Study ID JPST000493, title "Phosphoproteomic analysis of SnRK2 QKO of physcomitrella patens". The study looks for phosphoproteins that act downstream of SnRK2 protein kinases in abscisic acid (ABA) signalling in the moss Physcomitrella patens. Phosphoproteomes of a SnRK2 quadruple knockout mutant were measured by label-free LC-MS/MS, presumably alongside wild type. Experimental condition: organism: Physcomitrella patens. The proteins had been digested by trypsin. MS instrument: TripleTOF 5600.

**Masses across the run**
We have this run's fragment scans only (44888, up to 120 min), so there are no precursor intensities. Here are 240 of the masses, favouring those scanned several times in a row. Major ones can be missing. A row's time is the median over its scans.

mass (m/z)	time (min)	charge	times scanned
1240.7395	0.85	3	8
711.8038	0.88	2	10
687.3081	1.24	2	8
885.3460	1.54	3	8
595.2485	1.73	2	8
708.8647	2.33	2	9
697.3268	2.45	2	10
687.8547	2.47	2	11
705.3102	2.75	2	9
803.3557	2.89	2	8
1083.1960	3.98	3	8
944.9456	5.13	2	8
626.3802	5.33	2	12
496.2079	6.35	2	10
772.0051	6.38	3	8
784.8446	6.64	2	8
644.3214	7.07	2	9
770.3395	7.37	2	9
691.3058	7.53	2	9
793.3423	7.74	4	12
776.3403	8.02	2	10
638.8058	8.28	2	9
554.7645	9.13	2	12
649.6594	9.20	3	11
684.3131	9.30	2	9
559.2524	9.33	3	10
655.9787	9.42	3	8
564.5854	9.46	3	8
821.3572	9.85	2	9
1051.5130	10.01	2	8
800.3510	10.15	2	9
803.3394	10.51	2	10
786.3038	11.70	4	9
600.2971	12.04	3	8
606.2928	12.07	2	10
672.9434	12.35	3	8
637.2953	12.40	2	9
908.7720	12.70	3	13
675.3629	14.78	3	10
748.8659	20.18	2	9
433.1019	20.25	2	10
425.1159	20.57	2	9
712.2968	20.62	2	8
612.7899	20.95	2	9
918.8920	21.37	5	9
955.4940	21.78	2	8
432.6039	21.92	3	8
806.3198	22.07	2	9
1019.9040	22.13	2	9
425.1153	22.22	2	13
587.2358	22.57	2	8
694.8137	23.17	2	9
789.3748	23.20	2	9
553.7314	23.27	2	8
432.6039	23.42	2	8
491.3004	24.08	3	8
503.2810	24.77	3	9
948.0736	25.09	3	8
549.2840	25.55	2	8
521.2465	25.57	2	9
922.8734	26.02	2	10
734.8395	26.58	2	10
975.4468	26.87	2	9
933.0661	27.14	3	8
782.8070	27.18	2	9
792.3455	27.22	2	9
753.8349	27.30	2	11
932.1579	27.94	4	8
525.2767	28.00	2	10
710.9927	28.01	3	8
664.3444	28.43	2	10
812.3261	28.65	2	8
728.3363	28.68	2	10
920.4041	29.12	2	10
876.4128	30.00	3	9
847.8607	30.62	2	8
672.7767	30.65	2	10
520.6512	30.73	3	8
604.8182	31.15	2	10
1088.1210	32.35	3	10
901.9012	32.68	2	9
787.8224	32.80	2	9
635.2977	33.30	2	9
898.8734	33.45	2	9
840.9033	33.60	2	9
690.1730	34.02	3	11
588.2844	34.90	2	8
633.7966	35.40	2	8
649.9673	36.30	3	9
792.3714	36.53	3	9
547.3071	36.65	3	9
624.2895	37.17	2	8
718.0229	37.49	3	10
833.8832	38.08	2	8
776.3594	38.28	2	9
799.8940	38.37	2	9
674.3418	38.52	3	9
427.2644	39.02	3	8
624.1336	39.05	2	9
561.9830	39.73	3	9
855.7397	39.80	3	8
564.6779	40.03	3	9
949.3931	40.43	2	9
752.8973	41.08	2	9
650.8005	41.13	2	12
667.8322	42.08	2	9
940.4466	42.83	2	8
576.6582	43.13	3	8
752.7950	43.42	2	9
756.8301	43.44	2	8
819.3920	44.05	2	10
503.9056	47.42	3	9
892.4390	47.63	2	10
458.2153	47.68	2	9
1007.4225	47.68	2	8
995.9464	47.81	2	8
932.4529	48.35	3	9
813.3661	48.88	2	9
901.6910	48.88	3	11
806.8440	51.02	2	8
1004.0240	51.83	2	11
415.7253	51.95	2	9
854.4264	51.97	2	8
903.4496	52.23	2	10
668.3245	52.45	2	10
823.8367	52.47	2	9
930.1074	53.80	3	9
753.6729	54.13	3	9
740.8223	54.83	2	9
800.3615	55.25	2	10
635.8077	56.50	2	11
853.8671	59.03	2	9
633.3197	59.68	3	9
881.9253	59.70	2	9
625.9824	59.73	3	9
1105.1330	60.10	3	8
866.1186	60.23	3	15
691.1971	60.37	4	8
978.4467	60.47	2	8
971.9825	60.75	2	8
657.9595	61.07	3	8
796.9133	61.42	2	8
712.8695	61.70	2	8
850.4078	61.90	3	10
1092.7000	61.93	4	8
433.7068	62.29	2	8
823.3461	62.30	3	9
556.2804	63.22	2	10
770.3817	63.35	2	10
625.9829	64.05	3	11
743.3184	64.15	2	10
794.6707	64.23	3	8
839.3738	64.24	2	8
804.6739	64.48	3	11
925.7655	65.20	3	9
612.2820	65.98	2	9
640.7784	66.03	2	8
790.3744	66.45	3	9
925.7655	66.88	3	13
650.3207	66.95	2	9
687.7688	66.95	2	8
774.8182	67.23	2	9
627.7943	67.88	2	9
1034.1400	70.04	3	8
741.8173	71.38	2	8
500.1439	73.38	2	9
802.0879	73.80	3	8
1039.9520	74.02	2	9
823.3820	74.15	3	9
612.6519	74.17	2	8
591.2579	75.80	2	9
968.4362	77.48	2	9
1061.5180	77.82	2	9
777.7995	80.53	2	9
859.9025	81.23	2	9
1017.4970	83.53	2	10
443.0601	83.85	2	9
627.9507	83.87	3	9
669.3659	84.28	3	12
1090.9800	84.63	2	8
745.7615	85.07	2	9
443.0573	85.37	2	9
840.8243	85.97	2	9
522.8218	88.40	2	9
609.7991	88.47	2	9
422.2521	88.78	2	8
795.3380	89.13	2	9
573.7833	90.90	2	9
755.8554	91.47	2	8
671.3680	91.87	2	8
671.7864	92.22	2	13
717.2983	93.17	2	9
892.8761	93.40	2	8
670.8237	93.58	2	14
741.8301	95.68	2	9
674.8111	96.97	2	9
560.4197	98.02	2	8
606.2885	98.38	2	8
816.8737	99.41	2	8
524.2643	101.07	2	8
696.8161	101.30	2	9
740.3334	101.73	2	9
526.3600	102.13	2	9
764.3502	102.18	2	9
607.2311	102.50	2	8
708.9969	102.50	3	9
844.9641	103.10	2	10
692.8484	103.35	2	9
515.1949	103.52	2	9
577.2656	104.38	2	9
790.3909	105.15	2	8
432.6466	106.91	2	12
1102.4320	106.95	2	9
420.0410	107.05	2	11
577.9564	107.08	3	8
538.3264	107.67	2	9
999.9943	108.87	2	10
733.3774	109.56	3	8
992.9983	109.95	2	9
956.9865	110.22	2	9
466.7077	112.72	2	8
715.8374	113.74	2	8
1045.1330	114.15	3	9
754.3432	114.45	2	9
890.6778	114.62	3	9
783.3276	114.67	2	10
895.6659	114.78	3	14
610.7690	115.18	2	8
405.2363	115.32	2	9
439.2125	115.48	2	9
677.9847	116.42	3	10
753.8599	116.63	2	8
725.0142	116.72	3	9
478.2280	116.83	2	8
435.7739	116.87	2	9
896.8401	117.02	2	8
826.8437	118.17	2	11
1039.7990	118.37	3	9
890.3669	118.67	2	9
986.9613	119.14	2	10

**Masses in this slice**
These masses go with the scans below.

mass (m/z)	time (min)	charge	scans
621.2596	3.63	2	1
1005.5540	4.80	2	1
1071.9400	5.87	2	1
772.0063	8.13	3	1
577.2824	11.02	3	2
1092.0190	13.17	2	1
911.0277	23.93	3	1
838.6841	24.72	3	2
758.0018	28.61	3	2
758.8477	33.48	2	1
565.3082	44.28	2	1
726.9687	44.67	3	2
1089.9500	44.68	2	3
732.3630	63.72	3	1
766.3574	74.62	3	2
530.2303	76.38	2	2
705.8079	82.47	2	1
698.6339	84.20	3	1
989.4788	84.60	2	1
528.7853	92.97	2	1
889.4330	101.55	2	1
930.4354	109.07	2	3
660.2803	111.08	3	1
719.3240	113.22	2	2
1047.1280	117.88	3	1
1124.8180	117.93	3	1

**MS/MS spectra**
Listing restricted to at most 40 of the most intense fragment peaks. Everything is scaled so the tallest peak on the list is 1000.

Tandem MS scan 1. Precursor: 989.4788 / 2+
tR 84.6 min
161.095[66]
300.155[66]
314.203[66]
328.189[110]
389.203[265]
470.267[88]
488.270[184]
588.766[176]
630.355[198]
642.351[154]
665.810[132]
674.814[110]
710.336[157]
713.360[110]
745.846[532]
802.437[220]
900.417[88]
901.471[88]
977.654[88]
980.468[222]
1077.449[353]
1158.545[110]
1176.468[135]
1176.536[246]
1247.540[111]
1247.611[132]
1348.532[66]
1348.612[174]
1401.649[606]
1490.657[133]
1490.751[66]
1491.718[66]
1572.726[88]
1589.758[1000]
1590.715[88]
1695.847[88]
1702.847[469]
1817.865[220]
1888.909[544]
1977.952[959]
ID: TASEGGFQNNAVATAAVLDAA
How sure: strong, 90%
Labelled peaks: int(LDA) (300.16), int(VLD) (328.19), y_4 (389.20), y_5-H2O (470.27), y_5 (488.27), y_7 (630.36), y_9 (802.44), prec-H2O^2 (980.47), b_11 (1077.45), b_12 (1176.54), b_13 (1247.54), b_14 (1348.61), b_15-H2O (1401.65), b_16 (1490.66), b_17-NH3 (1572.73), b_17 (1589.76), b_18 (1702.85), b_19 (1817.87), b_20 (1888.91), prec (1977.95)

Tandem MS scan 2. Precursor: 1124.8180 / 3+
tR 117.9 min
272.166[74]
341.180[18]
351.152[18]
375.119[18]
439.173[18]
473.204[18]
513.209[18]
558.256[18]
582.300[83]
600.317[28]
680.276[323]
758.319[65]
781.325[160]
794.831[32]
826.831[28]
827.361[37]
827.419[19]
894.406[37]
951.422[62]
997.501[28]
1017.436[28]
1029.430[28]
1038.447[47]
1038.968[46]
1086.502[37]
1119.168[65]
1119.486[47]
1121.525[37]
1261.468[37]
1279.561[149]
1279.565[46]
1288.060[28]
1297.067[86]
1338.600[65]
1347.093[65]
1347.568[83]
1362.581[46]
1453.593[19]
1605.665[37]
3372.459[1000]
ID: KEENGEASTADETGGGALDSSSPSGSGITPGSS[+79.9663]PR
How sure: strong, 85%
Labelled peaks: y_2 (272.17), y_3 (439.17), b_5 (558.26), y_6-H3PO4 (582.30), y_6 (680.28), b_7 (758.32), y_7 (781.33), b_8-H2O (827.36), y_8 (894.41), y_9 (951.42), y_11-H3PO4 (997.50), b_10 (1017.44), y_10 (1038.45), y_13 (1279.57), b_28-NH3^2 (1288.06), b_29^2 (1347.09), b_13 (1362.58)

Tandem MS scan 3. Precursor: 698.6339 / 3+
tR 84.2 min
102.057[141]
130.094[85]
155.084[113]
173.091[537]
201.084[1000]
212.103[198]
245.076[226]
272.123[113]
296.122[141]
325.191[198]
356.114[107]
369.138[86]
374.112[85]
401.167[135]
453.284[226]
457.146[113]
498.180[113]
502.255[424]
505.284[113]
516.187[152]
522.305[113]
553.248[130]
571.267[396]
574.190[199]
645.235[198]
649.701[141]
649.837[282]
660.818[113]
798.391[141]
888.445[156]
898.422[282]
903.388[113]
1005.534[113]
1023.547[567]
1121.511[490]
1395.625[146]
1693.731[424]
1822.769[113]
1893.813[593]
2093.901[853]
ID: AEAEDEEAQPNLKS[+79.9663]PEEK
How sure: very strong, 99%
Labelled peaks: a_2 (173.09), b_2 (201.08), int(PN) (212.10), int(ED) (245.08), b_3 (272.12), b_4 (401.17), int(PNLK) (453.28), b_5-H2O (498.18), y_4 (502.26), b_5 (516.19), y_5-H3PO4 (571.27), b_6 (645.24), y_11^2 (660.82), y_14-H3PO4^2 (798.39), y_16-H3PO4^2 (898.42), y_15-NH3^2 (903.39), y_9-H3PO4 (1023.55), y_9 (1121.51), y_14 (1693.73), y_15 (1822.77), y_16 (1893.81)

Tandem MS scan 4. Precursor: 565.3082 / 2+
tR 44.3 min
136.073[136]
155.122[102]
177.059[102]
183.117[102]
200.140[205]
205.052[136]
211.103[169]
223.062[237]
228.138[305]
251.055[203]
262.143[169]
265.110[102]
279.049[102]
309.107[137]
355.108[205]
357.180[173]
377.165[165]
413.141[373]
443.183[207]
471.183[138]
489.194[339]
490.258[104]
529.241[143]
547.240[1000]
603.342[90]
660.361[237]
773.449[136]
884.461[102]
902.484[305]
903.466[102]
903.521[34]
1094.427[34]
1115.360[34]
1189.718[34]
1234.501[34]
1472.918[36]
ID: NIEIGIIDDK
How sure: very strong, 99%
Labelled peaks: a_2 (200.14), b_2 (228.14), y_2 (262.14), b_3 (357.18), y_3 (377.17), y_4 (490.26), y_5 (603.34), y_6 (660.36), y_7 (773.45), y_8 (902.48)

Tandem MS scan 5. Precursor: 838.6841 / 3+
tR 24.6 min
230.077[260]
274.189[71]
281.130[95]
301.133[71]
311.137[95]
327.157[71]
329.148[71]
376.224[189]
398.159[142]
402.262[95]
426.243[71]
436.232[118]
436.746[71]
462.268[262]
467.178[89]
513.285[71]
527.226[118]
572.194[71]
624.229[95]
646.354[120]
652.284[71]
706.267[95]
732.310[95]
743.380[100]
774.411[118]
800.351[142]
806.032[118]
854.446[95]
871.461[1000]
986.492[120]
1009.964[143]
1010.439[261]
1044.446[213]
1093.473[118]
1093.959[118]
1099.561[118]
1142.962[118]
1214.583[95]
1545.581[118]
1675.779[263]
ID: NDVS[+79.9663]PNDAEYDDLDPQEDVRK
How sure: strong, 90%
Labelled peaks: b_2 (230.08), b_3-H2O (311.14), b_3 (329.15), b_4-H3PO4 (398.16), y_7^2 (436.23), y_5 (646.35), y_6 (774.41), prec-H3PO4^3 (806.03), y_7-NH3 (854.45), y_7 (871.46), y_8 (986.49), y_17^2 (1009.96), y_18-H3PO4^2 (1044.45), y_9 (1099.56), y_19^2 (1142.96), y_10 (1214.58), b_14-H3PO4 (1545.58)

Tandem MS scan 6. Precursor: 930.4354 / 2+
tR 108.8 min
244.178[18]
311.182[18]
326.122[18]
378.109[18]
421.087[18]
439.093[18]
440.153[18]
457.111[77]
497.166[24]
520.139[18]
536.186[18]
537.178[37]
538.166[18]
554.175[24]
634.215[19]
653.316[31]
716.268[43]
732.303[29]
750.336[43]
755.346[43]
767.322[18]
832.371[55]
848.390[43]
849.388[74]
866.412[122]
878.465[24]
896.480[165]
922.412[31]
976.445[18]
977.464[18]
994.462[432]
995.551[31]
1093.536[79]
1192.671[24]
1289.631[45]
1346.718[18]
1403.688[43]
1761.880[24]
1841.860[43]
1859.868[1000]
ID: NGNGNGGPVVPAAGTSVS[+79.9663]PK
How sure: moderate, 70%
Other candidates: NGNGNGGPVVPAAGTS[+79.9663]VSPK, very weak, 15%
The site of the modification is ambiguous.
Labelled peaks for the first candidate: b_5-NH3 (440.15), b_6-NH3 (497.17), y_7 (755.35), b_10-H2O (848.39), b_10-NH3 (849.39), b_10 (866.41), y_10-H3PO4 (896.48), y_10-H2O (976.45), y_10 (994.46), y_11-H3PO4 (995.55), y_11 (1093.54), y_13 (1289.63), y_15 (1403.69), prec (1859.87)

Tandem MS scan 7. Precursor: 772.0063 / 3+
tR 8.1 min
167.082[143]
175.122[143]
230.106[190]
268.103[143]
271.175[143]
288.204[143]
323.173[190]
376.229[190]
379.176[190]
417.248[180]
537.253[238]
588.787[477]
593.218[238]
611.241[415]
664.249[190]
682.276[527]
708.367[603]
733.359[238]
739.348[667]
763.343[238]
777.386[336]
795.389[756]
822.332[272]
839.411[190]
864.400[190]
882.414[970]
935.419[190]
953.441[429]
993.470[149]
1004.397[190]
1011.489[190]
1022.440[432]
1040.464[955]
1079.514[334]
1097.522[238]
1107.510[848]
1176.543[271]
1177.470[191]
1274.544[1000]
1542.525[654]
ID: ETGHADAISASPSQS[+79.9663]SYQELR
How sure: weak, 50%
Other candidates: ETGHADAISASPSQSS[+79.9663]YQELR, very weak, 30%; ETGHADAISASPS[+79.9663]QSSYQELR, very weak, 15%
The site of the modification is ambiguous.
Labelled peaks for the first candidate: y_1 (175.12), y_2-NH3 (271.18), y_2 (288.20), y_3 (417.25), y_10-H3PO4^2 (588.79), b_6 (611.24), b_7 (682.28), y_5 (708.37), prec-H3PO4^3 (739.35), y_6-H2O (777.39), y_6 (795.39), b_9-H2O (864.40), b_10-H2O (935.42), b_10 (953.44), y_19-H3PO4^2 (993.47), b_11-H2O (1022.44), b_11 (1040.46), y_9-H3PO4 (1079.51), y_10-H3PO4 (1176.54), y_9 (1177.47), y_10 (1274.54)

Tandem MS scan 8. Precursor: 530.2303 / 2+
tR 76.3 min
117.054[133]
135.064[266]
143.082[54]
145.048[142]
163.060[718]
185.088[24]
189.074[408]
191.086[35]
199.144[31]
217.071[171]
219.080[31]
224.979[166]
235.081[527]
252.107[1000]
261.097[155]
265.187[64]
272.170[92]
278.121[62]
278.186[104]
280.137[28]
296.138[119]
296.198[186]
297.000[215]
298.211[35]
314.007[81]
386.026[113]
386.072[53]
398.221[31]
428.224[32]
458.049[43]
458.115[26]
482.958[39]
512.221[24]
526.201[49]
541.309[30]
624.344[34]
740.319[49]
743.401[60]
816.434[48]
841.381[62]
ID: SMTTISS[+79.9663]PR
How sure: weak, 55%
Other candidates: SMTTIS[+79.9663]SPR, very weak, 30%; SMT[+79.9663]TISSPR, very weak, 5%
The site of the modification is ambiguous.
Labelled peaks for the first candidate: a_2 (191.09), b_2 (219.08), y_2 (272.17), y_4-H3PO4 (428.22), y_4 (526.20), y_5-H3PO4 (541.31), y_7-H3PO4 (743.40), y_7 (841.38)

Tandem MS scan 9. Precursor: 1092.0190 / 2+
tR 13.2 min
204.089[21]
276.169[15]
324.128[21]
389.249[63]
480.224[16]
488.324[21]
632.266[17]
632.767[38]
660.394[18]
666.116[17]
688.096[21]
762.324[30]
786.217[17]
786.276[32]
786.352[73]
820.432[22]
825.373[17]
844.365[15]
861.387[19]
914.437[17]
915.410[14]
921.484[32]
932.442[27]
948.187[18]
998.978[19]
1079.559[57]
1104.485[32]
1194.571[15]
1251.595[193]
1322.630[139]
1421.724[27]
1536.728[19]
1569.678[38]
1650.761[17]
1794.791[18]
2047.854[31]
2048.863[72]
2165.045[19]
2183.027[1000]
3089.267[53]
ID: SVASSTNDVAGDGTTC[+57.0215]ATVLTR
How sure: very strong, 99%
Labelled peaks: y_2 (276.17), y_3 (389.25), y_4 (488.32), y_6 (660.39), b_8 (762.32), y_7 (820.43), b_9-NH3 (844.37), b_9 (861.39), b_10-H2O (914.44), b_10-NH3 (915.41), y_8 (921.48), b_10 (932.44), y_20^2 (998.98), y_10 (1079.56), b_12 (1104.49), y_11 (1194.57), y_12 (1251.60), y_13 (1322.63), y_14 (1421.72), y_15 (1536.73), y_16 (1650.76), b_19 (1794.79), prec (2183.03)

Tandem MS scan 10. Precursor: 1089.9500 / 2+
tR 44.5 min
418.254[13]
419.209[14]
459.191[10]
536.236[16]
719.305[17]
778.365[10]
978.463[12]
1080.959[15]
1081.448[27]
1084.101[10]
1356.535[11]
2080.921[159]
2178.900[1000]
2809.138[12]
ID: RFDNGETVS[+79.9663]DAELEMEEK
How sure: weak, 55%
Other candidates: RFDNGET[+79.9663]VSDAELEMEEK, very weak, 35%
The site of the modification is ambiguous.
Labelled peaks for the first candidate: b_3 (419.21), y_4 (536.24), b_6 (719.31), y_6 (778.37), y_8 (978.46), prec-H2O^2 (1080.96), prec-NH3^2 (1081.45), prec (2178.90)

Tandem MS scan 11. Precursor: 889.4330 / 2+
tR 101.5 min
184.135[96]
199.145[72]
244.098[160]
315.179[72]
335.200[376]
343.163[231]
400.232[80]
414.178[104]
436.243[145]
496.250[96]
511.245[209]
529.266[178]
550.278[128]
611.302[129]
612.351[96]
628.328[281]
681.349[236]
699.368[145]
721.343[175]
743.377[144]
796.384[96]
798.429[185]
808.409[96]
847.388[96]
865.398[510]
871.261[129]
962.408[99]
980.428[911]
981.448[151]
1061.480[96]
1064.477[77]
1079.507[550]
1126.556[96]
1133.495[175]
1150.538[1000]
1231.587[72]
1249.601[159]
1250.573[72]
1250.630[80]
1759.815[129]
ID: SVVNEVAVDGSGNNTSTK
How sure: very strong, 99%
Labelled peaks: int(VV) (199.15), int(VNE) (343.16), y_4 (436.24), b_5-H2O (511.25), b_5 (529.27), y_5 (550.28), b_6-NH3 (611.30), b_6 (628.33), b_7-H2O (681.35), b_7 (699.37), y_7 (721.34), y_16^2 (796.38), b_8 (798.43), y_9-H2O (847.39), y_9 (865.40), y_10-H2O (962.41), y_10 (980.43), y_11-H2O (1061.48), y_11 (1079.51), y_12-NH3 (1133.50), y_12 (1150.54), y_13-H2O (1231.59), y_13 (1249.60)

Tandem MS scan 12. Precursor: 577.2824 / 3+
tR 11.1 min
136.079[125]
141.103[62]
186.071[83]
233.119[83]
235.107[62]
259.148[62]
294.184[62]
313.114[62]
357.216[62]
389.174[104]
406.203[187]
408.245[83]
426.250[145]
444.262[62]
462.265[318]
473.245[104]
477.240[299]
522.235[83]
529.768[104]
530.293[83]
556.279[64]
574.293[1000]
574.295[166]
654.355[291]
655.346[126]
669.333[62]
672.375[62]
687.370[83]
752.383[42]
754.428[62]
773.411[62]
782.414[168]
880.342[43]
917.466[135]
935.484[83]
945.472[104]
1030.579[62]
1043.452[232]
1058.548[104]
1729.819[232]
ID: LSRIS[+79.9663]DQYLPASGSR
How sure: moderate, 70%
Other candidates: LS[+79.9663]RISDQYLPASGSR, very weak, 20%
The site of the modification is ambiguous.
Labelled peaks for the first candidate: y_4-NH3 (389.17), y_4 (406.20), b_8-H3PO4^2 (473.25), y_5 (477.24), b_8^2 (522.24), y_6-H2O (556.28), y_6 (574.30), b_6-H3PO4 (654.36), y_7 (687.37), b_7-H3PO4 (782.41), b_8-H3PO4 (945.47), b_8 (1043.45), b_9-H3PO4 (1058.55), prec (1729.82)

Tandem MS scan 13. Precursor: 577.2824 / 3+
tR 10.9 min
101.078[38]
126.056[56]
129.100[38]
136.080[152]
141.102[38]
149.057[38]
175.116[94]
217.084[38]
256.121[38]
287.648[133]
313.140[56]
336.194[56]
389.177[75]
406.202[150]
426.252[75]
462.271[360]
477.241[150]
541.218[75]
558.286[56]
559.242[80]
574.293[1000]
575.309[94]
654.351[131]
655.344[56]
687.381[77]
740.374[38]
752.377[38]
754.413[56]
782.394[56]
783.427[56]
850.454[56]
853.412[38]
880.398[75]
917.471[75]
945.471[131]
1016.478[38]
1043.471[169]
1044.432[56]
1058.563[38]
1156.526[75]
ID: LSRIS[+79.9663]DQYLPASGSR
How sure: weak, 60%
Other candidates: LS[+79.9663]RISDQYLPASGSR, very weak, 35%
The site of the modification is ambiguous.
Labelled peaks for the first candidate: y_1 (175.12), y_6^2 (287.65), y_4-NH3 (389.18), y_4 (406.20), y_5 (477.24), y_6 (574.29), b_6-H3PO4 (654.35), y_7 (687.38), y_8 (850.45), b_7 (880.40), b_8-H3PO4 (945.47), b_8 (1043.47), b_9-H3PO4 (1058.56), b_9 (1156.53)

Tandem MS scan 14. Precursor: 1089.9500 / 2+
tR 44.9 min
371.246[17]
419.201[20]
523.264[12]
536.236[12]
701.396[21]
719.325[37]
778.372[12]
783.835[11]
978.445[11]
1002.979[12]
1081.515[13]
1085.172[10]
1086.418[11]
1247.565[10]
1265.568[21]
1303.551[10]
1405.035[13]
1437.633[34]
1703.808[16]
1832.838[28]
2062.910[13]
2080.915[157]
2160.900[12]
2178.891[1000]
ID: RFDNGETVS[+79.9663]DAELEMEEK
How sure: weak, 45%
Other candidates: RFDNGET[+79.9663]VSDAELEMEEK, weak, 40%
The site of the modification is ambiguous.
Labelled peaks for the first candidate: b_3 (419.20), y_4 (536.24), b_6 (719.33), y_6 (778.37), y_8 (978.45), b_9 (1086.42), b_12-H3PO4 (1303.55), prec (2178.89)

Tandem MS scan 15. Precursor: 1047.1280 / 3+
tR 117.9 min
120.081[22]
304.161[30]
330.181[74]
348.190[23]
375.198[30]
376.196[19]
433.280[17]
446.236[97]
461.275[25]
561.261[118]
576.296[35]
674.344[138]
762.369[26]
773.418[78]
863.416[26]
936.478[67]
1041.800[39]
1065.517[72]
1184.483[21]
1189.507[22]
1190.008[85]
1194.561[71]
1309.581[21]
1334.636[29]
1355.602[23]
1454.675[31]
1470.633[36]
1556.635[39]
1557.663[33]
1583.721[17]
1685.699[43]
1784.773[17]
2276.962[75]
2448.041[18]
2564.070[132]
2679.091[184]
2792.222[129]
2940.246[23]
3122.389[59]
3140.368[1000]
ID: VTFLDGETGAENVVEC[+57.0215]SDEEYVLDAAER and a sodium ion in place of a proton (+21.982 Da), position not fixed by the fragments
How sure: strong, 90%
Labelled peaks: imm F (120.08), y_2 (304.16), b_3-H2O (330.18), b_3 (348.19), y_3 (375.20), a_4 (433.28), y_4 (446.24), b_4 (461.28), y_5 (561.26), b_5 (576.30), y_6 (674.34), b_7 (762.37), y_7 (773.42), b_8 (863.42), y_8 (936.48), y_9 (1065.52), y_21^2 (1189.51), y_10 (1194.56), y_11 (1309.58), b_13 (1355.60), b_14 (1454.68), y_13 (1556.64), b_15 (1583.72), y_14 (1685.70), y_15 (1784.77), y_20 (2276.96), b_22-H2O (2448.04), y_23 (2564.07), y_24 (2679.09)

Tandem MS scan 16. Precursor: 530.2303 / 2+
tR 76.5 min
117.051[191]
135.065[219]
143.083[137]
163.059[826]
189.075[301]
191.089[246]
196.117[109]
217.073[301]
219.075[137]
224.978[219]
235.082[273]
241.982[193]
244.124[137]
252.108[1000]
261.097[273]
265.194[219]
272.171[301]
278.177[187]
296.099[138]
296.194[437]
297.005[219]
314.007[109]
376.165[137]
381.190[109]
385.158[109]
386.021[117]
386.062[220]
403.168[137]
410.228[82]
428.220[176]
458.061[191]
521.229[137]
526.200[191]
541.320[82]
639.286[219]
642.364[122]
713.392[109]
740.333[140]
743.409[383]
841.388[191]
ID: SMTTISS[+79.9663]PR
How sure: strong, 85%
Other candidates: SMTTIS[+79.9663]SPR, very weak, 15%
The site of the modification is ambiguous.
Labelled peaks for the first candidate: y_2 (272.17), b_4-H2O (403.17), y_4-H3PO4 (428.22), prec-H2O^2 (521.23), y_4 (526.20), y_5 (639.29), y_6-H3PO4 (642.36), y_6 (740.33), y_7-H3PO4 (743.41), y_7 (841.39)

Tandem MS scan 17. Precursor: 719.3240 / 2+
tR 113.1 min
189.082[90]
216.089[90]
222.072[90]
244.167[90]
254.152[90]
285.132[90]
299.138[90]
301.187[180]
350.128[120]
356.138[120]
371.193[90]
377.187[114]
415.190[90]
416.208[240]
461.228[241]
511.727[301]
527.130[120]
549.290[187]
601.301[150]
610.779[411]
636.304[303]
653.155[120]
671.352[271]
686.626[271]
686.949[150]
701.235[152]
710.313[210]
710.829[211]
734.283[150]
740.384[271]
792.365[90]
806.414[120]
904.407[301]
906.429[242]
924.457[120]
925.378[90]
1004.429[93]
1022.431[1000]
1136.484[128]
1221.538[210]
ID: LSTNPSS[+79.9663]PLC[+57.0215]GPK
How sure: strong, 95%
Labelled peaks: y_2 (244.17), y_3 (301.19), b_4 (416.21), y_9^2 (511.73), y_6 (671.35), prec-H2O^2 (710.31), y_7-H3PO4 (740.38), y_9-H3PO4 (924.46), y_8 (925.38), y_9-H2O (1004.43), y_9 (1022.43), y_10 (1136.48)

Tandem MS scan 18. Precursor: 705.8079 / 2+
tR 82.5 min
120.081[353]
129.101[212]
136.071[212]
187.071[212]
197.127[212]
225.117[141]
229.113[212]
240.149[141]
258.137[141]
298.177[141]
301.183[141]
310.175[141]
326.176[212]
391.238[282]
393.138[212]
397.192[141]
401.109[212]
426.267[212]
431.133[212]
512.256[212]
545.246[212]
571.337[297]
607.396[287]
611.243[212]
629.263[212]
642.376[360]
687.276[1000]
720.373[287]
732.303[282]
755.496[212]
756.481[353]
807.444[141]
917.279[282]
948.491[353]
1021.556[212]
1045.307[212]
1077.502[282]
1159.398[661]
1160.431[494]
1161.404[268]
ID: none found

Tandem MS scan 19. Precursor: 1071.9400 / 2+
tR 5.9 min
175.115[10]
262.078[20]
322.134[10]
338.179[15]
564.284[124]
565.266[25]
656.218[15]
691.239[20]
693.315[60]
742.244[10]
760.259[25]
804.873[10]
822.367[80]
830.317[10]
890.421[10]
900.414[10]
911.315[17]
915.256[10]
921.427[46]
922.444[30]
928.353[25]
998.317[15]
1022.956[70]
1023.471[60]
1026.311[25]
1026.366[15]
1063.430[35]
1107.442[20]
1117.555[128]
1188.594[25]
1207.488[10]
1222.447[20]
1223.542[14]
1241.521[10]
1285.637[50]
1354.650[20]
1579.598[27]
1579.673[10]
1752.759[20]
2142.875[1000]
ID: M[+15.9949]NEGNES[+79.9663]PAPVVEEPEYR
How sure: very strong, 99%
Labelled peaks: y_2 (338.18), y_4 (564.28), b_6 (691.24), y_5 (693.32), b_7-H3PO4 (760.26), y_6 (822.37), y_7 (921.43), b_9-H3PO4 (928.35), prec-H3PO4^2 (1022.96), b_9 (1026.31), prec-NH3^2 (1063.43), y_9 (1117.56), y_10 (1188.59), b_11 (1222.45), b_12-H3PO4 (1223.54), y_11 (1285.64), y_12-H3PO4 (1354.65), b_14 (1579.60), y_15 (1752.76), prec (2142.88)

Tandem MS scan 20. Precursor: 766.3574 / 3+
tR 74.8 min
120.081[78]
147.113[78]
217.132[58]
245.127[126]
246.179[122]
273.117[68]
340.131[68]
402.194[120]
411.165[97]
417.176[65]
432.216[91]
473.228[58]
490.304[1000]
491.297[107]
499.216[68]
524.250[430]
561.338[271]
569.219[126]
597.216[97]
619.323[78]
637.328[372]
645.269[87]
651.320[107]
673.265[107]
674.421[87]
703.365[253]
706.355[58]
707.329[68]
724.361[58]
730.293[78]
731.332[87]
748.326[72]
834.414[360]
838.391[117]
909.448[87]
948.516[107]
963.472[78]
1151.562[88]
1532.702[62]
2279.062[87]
ID: HSDAIISNASC[+47.9847]TTNC[+57.0215]LAPFVK
How sure: moderate, 80%
Labelled peaks: imm F (120.08), y_1 (147.11), int(PF-CO) (217.13), int(PF) (245.13), y_2 (246.18), int(SNA) (273.12), b_3 (340.13), b_4 (411.17), y_4 (490.30), b_5 (524.25), y_5 (561.34), b_6-H2O (619.32), b_6 (637.33), y_6 (674.42), b_7-H2O (706.36), b_7 (724.36), b_8 (838.39), b_9 (909.45)

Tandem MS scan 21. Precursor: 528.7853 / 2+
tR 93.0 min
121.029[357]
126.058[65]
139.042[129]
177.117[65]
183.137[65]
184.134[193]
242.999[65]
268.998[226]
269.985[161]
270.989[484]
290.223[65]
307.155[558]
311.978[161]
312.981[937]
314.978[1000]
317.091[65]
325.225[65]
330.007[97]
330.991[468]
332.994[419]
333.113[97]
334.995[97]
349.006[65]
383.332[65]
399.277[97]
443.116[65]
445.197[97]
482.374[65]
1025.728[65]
ID: no confident match

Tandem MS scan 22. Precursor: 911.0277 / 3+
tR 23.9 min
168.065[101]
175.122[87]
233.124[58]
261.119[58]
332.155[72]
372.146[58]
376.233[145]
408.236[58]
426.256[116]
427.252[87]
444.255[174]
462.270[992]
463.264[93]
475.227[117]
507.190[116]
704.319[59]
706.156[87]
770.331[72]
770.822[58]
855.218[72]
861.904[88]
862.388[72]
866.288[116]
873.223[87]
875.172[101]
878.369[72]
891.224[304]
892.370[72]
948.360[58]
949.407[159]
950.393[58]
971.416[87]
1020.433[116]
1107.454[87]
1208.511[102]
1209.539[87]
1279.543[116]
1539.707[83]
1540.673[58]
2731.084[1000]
ID: T[+79.9663]NSSSSFGSEGAPYATSAGGMNDYHR
How sure: very weak, 25%
Other candidates: TNSS[+79.9663]SSFGSEGAPYATSAGGMNDYHR, very weak, 15%; TNS[+79.9663]SSSFGSEGAPYATSAGGMNDYHR, very weak, 15%; TNSSSS[+79.9663]FGSEGAPYATSAGGMNDYHR, very weak, 10%
The site of the modification is ambiguous.
Labelled peaks for the first candidate: y_1 (175.12), b_4-H3PO4 (372.15), y_5 (704.32), y_14^2 (770.33), prec-H3PO4^3 (878.37), y_7 (892.37), y_8 (949.41), y_9 (1020.43), y_10 (1107.45), y_11 (1208.51), y_12 (1279.54), prec (2731.08)

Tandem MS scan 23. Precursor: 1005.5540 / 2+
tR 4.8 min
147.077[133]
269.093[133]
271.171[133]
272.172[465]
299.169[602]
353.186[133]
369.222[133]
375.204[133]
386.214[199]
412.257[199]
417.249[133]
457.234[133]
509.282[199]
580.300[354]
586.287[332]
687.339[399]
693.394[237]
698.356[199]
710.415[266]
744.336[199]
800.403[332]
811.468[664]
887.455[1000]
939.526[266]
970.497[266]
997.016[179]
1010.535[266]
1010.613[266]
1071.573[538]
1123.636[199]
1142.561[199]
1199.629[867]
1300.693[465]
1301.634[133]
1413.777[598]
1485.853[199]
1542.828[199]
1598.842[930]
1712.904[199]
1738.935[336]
ID: NALLGGALTGAALSLTEANPR
How sure: very strong, 99%
Labelled peaks: y_2 (272.17), b_3 (299.17), y_3 (386.21), b_4 (412.26), b_7-NH3 (580.30), y_5 (586.29), y_6 (687.34), b_8-NH3 (693.39), b_8 (710.42), b_9 (811.47), y_8 (887.46), b_11 (939.53), y_10 (1071.57), b_13 (1123.64), y_12 (1199.63), y_13 (1300.69), y_14 (1413.78), y_17 (1598.84), b_19 (1738.94)

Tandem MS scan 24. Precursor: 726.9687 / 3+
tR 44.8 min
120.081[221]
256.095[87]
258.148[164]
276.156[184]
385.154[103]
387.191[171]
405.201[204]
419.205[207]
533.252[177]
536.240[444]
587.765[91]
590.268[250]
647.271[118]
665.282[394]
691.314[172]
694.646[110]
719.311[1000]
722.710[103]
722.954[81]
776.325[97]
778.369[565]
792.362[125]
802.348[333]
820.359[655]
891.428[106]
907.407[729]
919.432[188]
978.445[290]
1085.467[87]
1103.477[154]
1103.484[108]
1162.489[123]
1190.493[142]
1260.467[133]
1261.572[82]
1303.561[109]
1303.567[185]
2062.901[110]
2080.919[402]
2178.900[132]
ID: RFDNGETVS[+79.9663]DAELEMEEK
How sure: very strong, 99%
Labelled peaks: imm F (120.08), y_2-H2O (258.15), y_2 (276.16), y_3-H2O (387.19), y_3 (405.20), b_3 (419.21), b_4 (533.25), y_4 (536.24), b_11-H3PO4^2 (587.77), b_5 (590.27), y_5-H2O (647.27), y_5 (665.28), a_6 (691.31), b_6 (719.31), y_6 (778.37), a_7 (792.36), b_7-H2O (802.35), b_7 (820.36), a_8 (891.43), y_7 (907.41), b_8 (919.43), y_8 (978.45), b_10-H3PO4 (1103.48), y_10-H3PO4 (1162.49), y_10 (1260.47), y_11-H3PO4 (1261.57), b_12-H3PO4 (1303.56), prec (2178.90)

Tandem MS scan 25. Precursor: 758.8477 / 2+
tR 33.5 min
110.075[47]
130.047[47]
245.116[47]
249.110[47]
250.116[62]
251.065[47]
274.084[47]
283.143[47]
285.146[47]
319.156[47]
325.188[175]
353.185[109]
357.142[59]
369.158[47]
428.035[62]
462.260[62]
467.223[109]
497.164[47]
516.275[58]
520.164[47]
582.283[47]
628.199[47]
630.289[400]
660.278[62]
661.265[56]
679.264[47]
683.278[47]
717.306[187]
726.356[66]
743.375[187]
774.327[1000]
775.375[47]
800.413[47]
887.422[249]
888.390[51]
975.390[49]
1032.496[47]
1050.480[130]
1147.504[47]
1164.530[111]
ID: [-17.0265]-QAGINYIGGPEDGDK
How sure: weak, 50%
Other candidates: [-17.0265]-QAGINYLGGPEDGDK, weak, 50%
I/L variants: identical fragment masses.
Labelled peaks for the first candidate: y_2-NH3 (245.12), y_3 (319.16), a_4 (325.19), b_4 (353.19), b_5 (467.22), b_6 (630.29), y_6 (660.28), y_7 (717.31), b_7-NH3 (726.36), b_7 (743.38), y_8 (774.33), y_9 (887.42), y_10 (1050.48), y_11-NH3 (1147.50), y_11 (1164.53)

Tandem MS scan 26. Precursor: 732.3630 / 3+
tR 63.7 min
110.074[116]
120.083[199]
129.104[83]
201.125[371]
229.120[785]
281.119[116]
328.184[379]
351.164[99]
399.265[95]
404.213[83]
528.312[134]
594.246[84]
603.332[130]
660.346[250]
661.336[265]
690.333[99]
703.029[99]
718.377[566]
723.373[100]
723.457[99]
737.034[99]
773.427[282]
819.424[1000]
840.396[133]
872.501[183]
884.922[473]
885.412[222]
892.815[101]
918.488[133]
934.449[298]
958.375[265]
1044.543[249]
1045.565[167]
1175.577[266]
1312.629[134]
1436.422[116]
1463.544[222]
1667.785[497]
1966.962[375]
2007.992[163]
ID: VEVVTPEEHMGDVIGNLNSR
How sure: very strong, 99%
Labelled peaks: imm H (110.07), a_2 (201.13), b_2 (229.12), b_3 (328.18), b_5 (528.31), y_5 (603.33), y_6 (660.35), y_7 (773.43), y_8 (872.50), y_16^2 (884.92), y_17^2 (934.45), y_10 (1044.54), y_11 (1175.58), y_12 (1312.63), y_15 (1667.79), y_18 (1966.96)

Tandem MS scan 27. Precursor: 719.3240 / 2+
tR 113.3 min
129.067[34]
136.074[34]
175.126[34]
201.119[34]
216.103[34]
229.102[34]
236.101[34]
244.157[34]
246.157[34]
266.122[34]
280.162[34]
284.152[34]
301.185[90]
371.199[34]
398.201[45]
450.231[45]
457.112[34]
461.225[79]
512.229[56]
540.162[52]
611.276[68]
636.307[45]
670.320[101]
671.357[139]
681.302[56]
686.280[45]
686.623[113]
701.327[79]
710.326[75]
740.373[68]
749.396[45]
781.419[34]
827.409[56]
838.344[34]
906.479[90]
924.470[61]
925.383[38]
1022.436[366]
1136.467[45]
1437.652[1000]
Same precursor as scan 17 and at about the same time. Shared peaks include that scan's y_3, y_6, y_8, y_9 and y_10.
ID: LSTNPSS[+79.9663]PLC[+57.0215]GPK
How sure: very strong, 99%
Labelled peaks: y_3 (301.19), b_4-H2O (398.20), y_4 (461.23), y_6 (671.36), prec-H2O^2 (710.33), y_7-H3PO4 (740.37), y_8-H3PO4 (827.41), y_7 (838.34), y_9-H3PO4 (924.47), y_8 (925.38), y_9 (1022.44), y_10 (1136.47)

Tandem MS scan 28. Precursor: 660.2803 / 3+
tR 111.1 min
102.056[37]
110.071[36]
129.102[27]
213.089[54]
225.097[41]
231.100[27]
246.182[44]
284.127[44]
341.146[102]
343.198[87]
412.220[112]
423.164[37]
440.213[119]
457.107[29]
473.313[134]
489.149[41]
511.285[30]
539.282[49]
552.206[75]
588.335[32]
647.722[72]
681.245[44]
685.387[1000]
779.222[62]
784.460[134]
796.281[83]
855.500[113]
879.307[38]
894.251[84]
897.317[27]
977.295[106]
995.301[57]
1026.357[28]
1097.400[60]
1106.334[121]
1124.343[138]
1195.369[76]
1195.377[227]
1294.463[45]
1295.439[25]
ID: HSES[+79.9663]EEDTEAVPDAGVVK
How sure: strong, 90%
Other candidates: HS[+79.9663]ESEEDTEAVPDAGVVK, very weak, 5%
The site of the modification is ambiguous.
Labelled peaks for the first candidate: imm E (102.06), imm H (110.07), y_1-H2O (129.10), int(PD) (213.09), b_2 (225.10), int(TE) (231.10), y_2 (246.18), int(PDA) (284.13), int(PDAG) (341.15), y_7^2 (343.20), b_4-H3PO4 (423.16), int(PDAGV) (440.21), y_5 (473.31), b_8-H2O^2 (489.15), int(PDAGVV) (539.28), b_5-H3PO4 (552.21), y_6 (588.34), b_11^2 (647.72), b_6-H3PO4 (681.25), y_7 (685.39), b_6 (779.22), y_8 (784.46), b_7-H3PO4 (796.28), y_9 (855.50), b_7 (894.25), b_8-H3PO4 (897.32), b_8-H2O (977.30), b_8 (995.30), b_9-H3PO4 (1026.36), b_10-H3PO4 (1097.40), b_9-H2O (1106.33), b_9 (1124.34), b_10 (1195.38), b_11 (1294.46)

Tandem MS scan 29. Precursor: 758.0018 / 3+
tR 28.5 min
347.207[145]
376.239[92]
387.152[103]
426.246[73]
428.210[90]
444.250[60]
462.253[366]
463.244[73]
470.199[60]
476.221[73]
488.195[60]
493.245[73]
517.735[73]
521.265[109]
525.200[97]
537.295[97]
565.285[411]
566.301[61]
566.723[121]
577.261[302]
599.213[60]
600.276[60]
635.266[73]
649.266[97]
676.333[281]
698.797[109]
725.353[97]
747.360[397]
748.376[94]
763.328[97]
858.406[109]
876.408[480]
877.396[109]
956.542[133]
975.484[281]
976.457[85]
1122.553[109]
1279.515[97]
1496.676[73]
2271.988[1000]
ID: RTTS[+79.9663]HPSSDTFVEAVDDTAR
How sure: weak, 45%
Other candidates: RTT[+79.9663]SHPSSDTFVEAVDDTAR, very weak, 15%; RT[+79.9663]TSHPSSDTFVEAVDDTAR, very weak, 15%; RTTSHPS[+79.9663]SDTFVEAVDDTAR, very weak, 10%
The site of the modification is ambiguous.
Labelled peaks for the first candidate: y_3 (347.21), int(PSSD) (387.15), b_9-H3PO4^2 (476.22), b_9^2 (525.20), b_5-H3PO4 (565.29), b_10-H2O^2 (566.72), y_5 (577.26), b_11-H3PO4^2 (600.28), b_11^2 (649.27), y_6 (676.33), b_12^2 (698.80), prec-H3PO4^3 (725.35), y_7 (747.36), b_13^2 (763.33), y_8-H2O (858.41), y_8 (876.41), y_9 (975.48), y_10 (1122.55), b_11-H2O (1279.52), prec (2271.99)

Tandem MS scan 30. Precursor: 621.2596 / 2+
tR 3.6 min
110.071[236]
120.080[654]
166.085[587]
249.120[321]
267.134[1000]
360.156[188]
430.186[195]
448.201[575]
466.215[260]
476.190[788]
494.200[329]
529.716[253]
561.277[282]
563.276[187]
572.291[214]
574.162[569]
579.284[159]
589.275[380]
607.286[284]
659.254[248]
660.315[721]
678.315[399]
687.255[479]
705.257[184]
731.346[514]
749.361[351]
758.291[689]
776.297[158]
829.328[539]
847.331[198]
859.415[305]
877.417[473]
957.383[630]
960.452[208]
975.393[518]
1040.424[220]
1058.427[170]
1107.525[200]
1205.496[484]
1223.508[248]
ID: EGS[+79.9663]THIAAQTF
How sure: weak, 55%
Other candidates: EGST[+79.9663]HIAAQTF, very weak, 35%
The site of the modification is ambiguous.
Labelled peaks for the first candidate: imm H (110.07), imm F (120.08), y_1 (166.09), y_2-H2O (249.12), y_2 (267.13), b_5-H3PO4 (494.20), b_10-H2O^2 (529.72), b_5-H2O (574.16), b_6-H3PO4 (607.29), b_7-H3PO4 (678.32), b_6-H2O (687.26), b_6 (705.26), b_8-H3PO4 (749.36), b_7-H2O (758.29), b_7 (776.30), b_8-H2O (829.33), b_8 (847.33), b_9-H3PO4 (877.42), b_9-H2O (957.38), b_9 (975.39), b_10-H2O (1058.43)

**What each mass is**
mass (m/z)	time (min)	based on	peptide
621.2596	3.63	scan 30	EGS[+79.9663]THIAAQTF (site uncertain)
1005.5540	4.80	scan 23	NALLGGALTGAALSLTEANPR
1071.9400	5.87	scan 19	M[+15.9949]NEGNES[+79.9663]PAPVVEEPEYR
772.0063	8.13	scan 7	ETGHADAISASPSQS[+79.9663]SYQELR (site uncertain)
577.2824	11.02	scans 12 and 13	LSRIS[+79.9663]DQYLPASGSR (site uncertain)
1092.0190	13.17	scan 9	SVASSTNDVAGDGTTC[+57.0215]ATVLTR
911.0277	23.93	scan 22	T[+79.9663]NSSSSFGSEGAPYATSAGGMNDYHR (only a guess)
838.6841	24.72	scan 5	NDVS[+79.9663]PNDAEYDDLDPQEDVRK
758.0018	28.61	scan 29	RTTS[+79.9663]HPSSDTFVEAVDDTAR (only a guess)
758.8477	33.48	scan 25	[-17.0265]-QAGINYIGGPEDGDK (I or L uncertain)
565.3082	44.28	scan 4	NIEIGIIDDK
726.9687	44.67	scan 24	RFDNGETVS[+79.9663]DAELEMEEK
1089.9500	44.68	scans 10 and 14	RFDNGETVS[+79.9663]DAELEMEEK (site uncertain)
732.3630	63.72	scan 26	VEVVTPEEHMGDVIGNLNSR
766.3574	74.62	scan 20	HSDAIISNASC[+47.9847]TTNC[+57.0215]LAPFVK (uncertain)
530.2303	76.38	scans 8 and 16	SMTTISS[+79.9663]PR (site uncertain)
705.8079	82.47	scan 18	unlabelled
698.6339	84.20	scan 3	AEAEDEEAQPNLKS[+79.9663]PEEK
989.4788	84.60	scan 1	TASEGGFQNNAVATAAVLDAA
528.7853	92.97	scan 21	unlabelled
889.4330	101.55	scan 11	SVVNEVAVDGSGNNTSTK
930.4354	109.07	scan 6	NGNGNGGPVVPAAGTSVS[+79.9663]PK (site uncertain)
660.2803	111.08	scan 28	HSES[+79.9663]EEDTEAVPDAGVVK (site uncertain)
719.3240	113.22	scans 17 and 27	LSTNPSS[+79.9663]PLC[+57.0215]GPK
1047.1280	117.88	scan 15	VTFLDGETGAENVVEC[+57.0215]SDEEYVLDAAER with a sodium ion in place of a proton (+21.982 Da); the site is not settled
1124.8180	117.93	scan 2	KEENGEASTADETGGGALDSSSPSGSGITPGSS[+79.9663]PR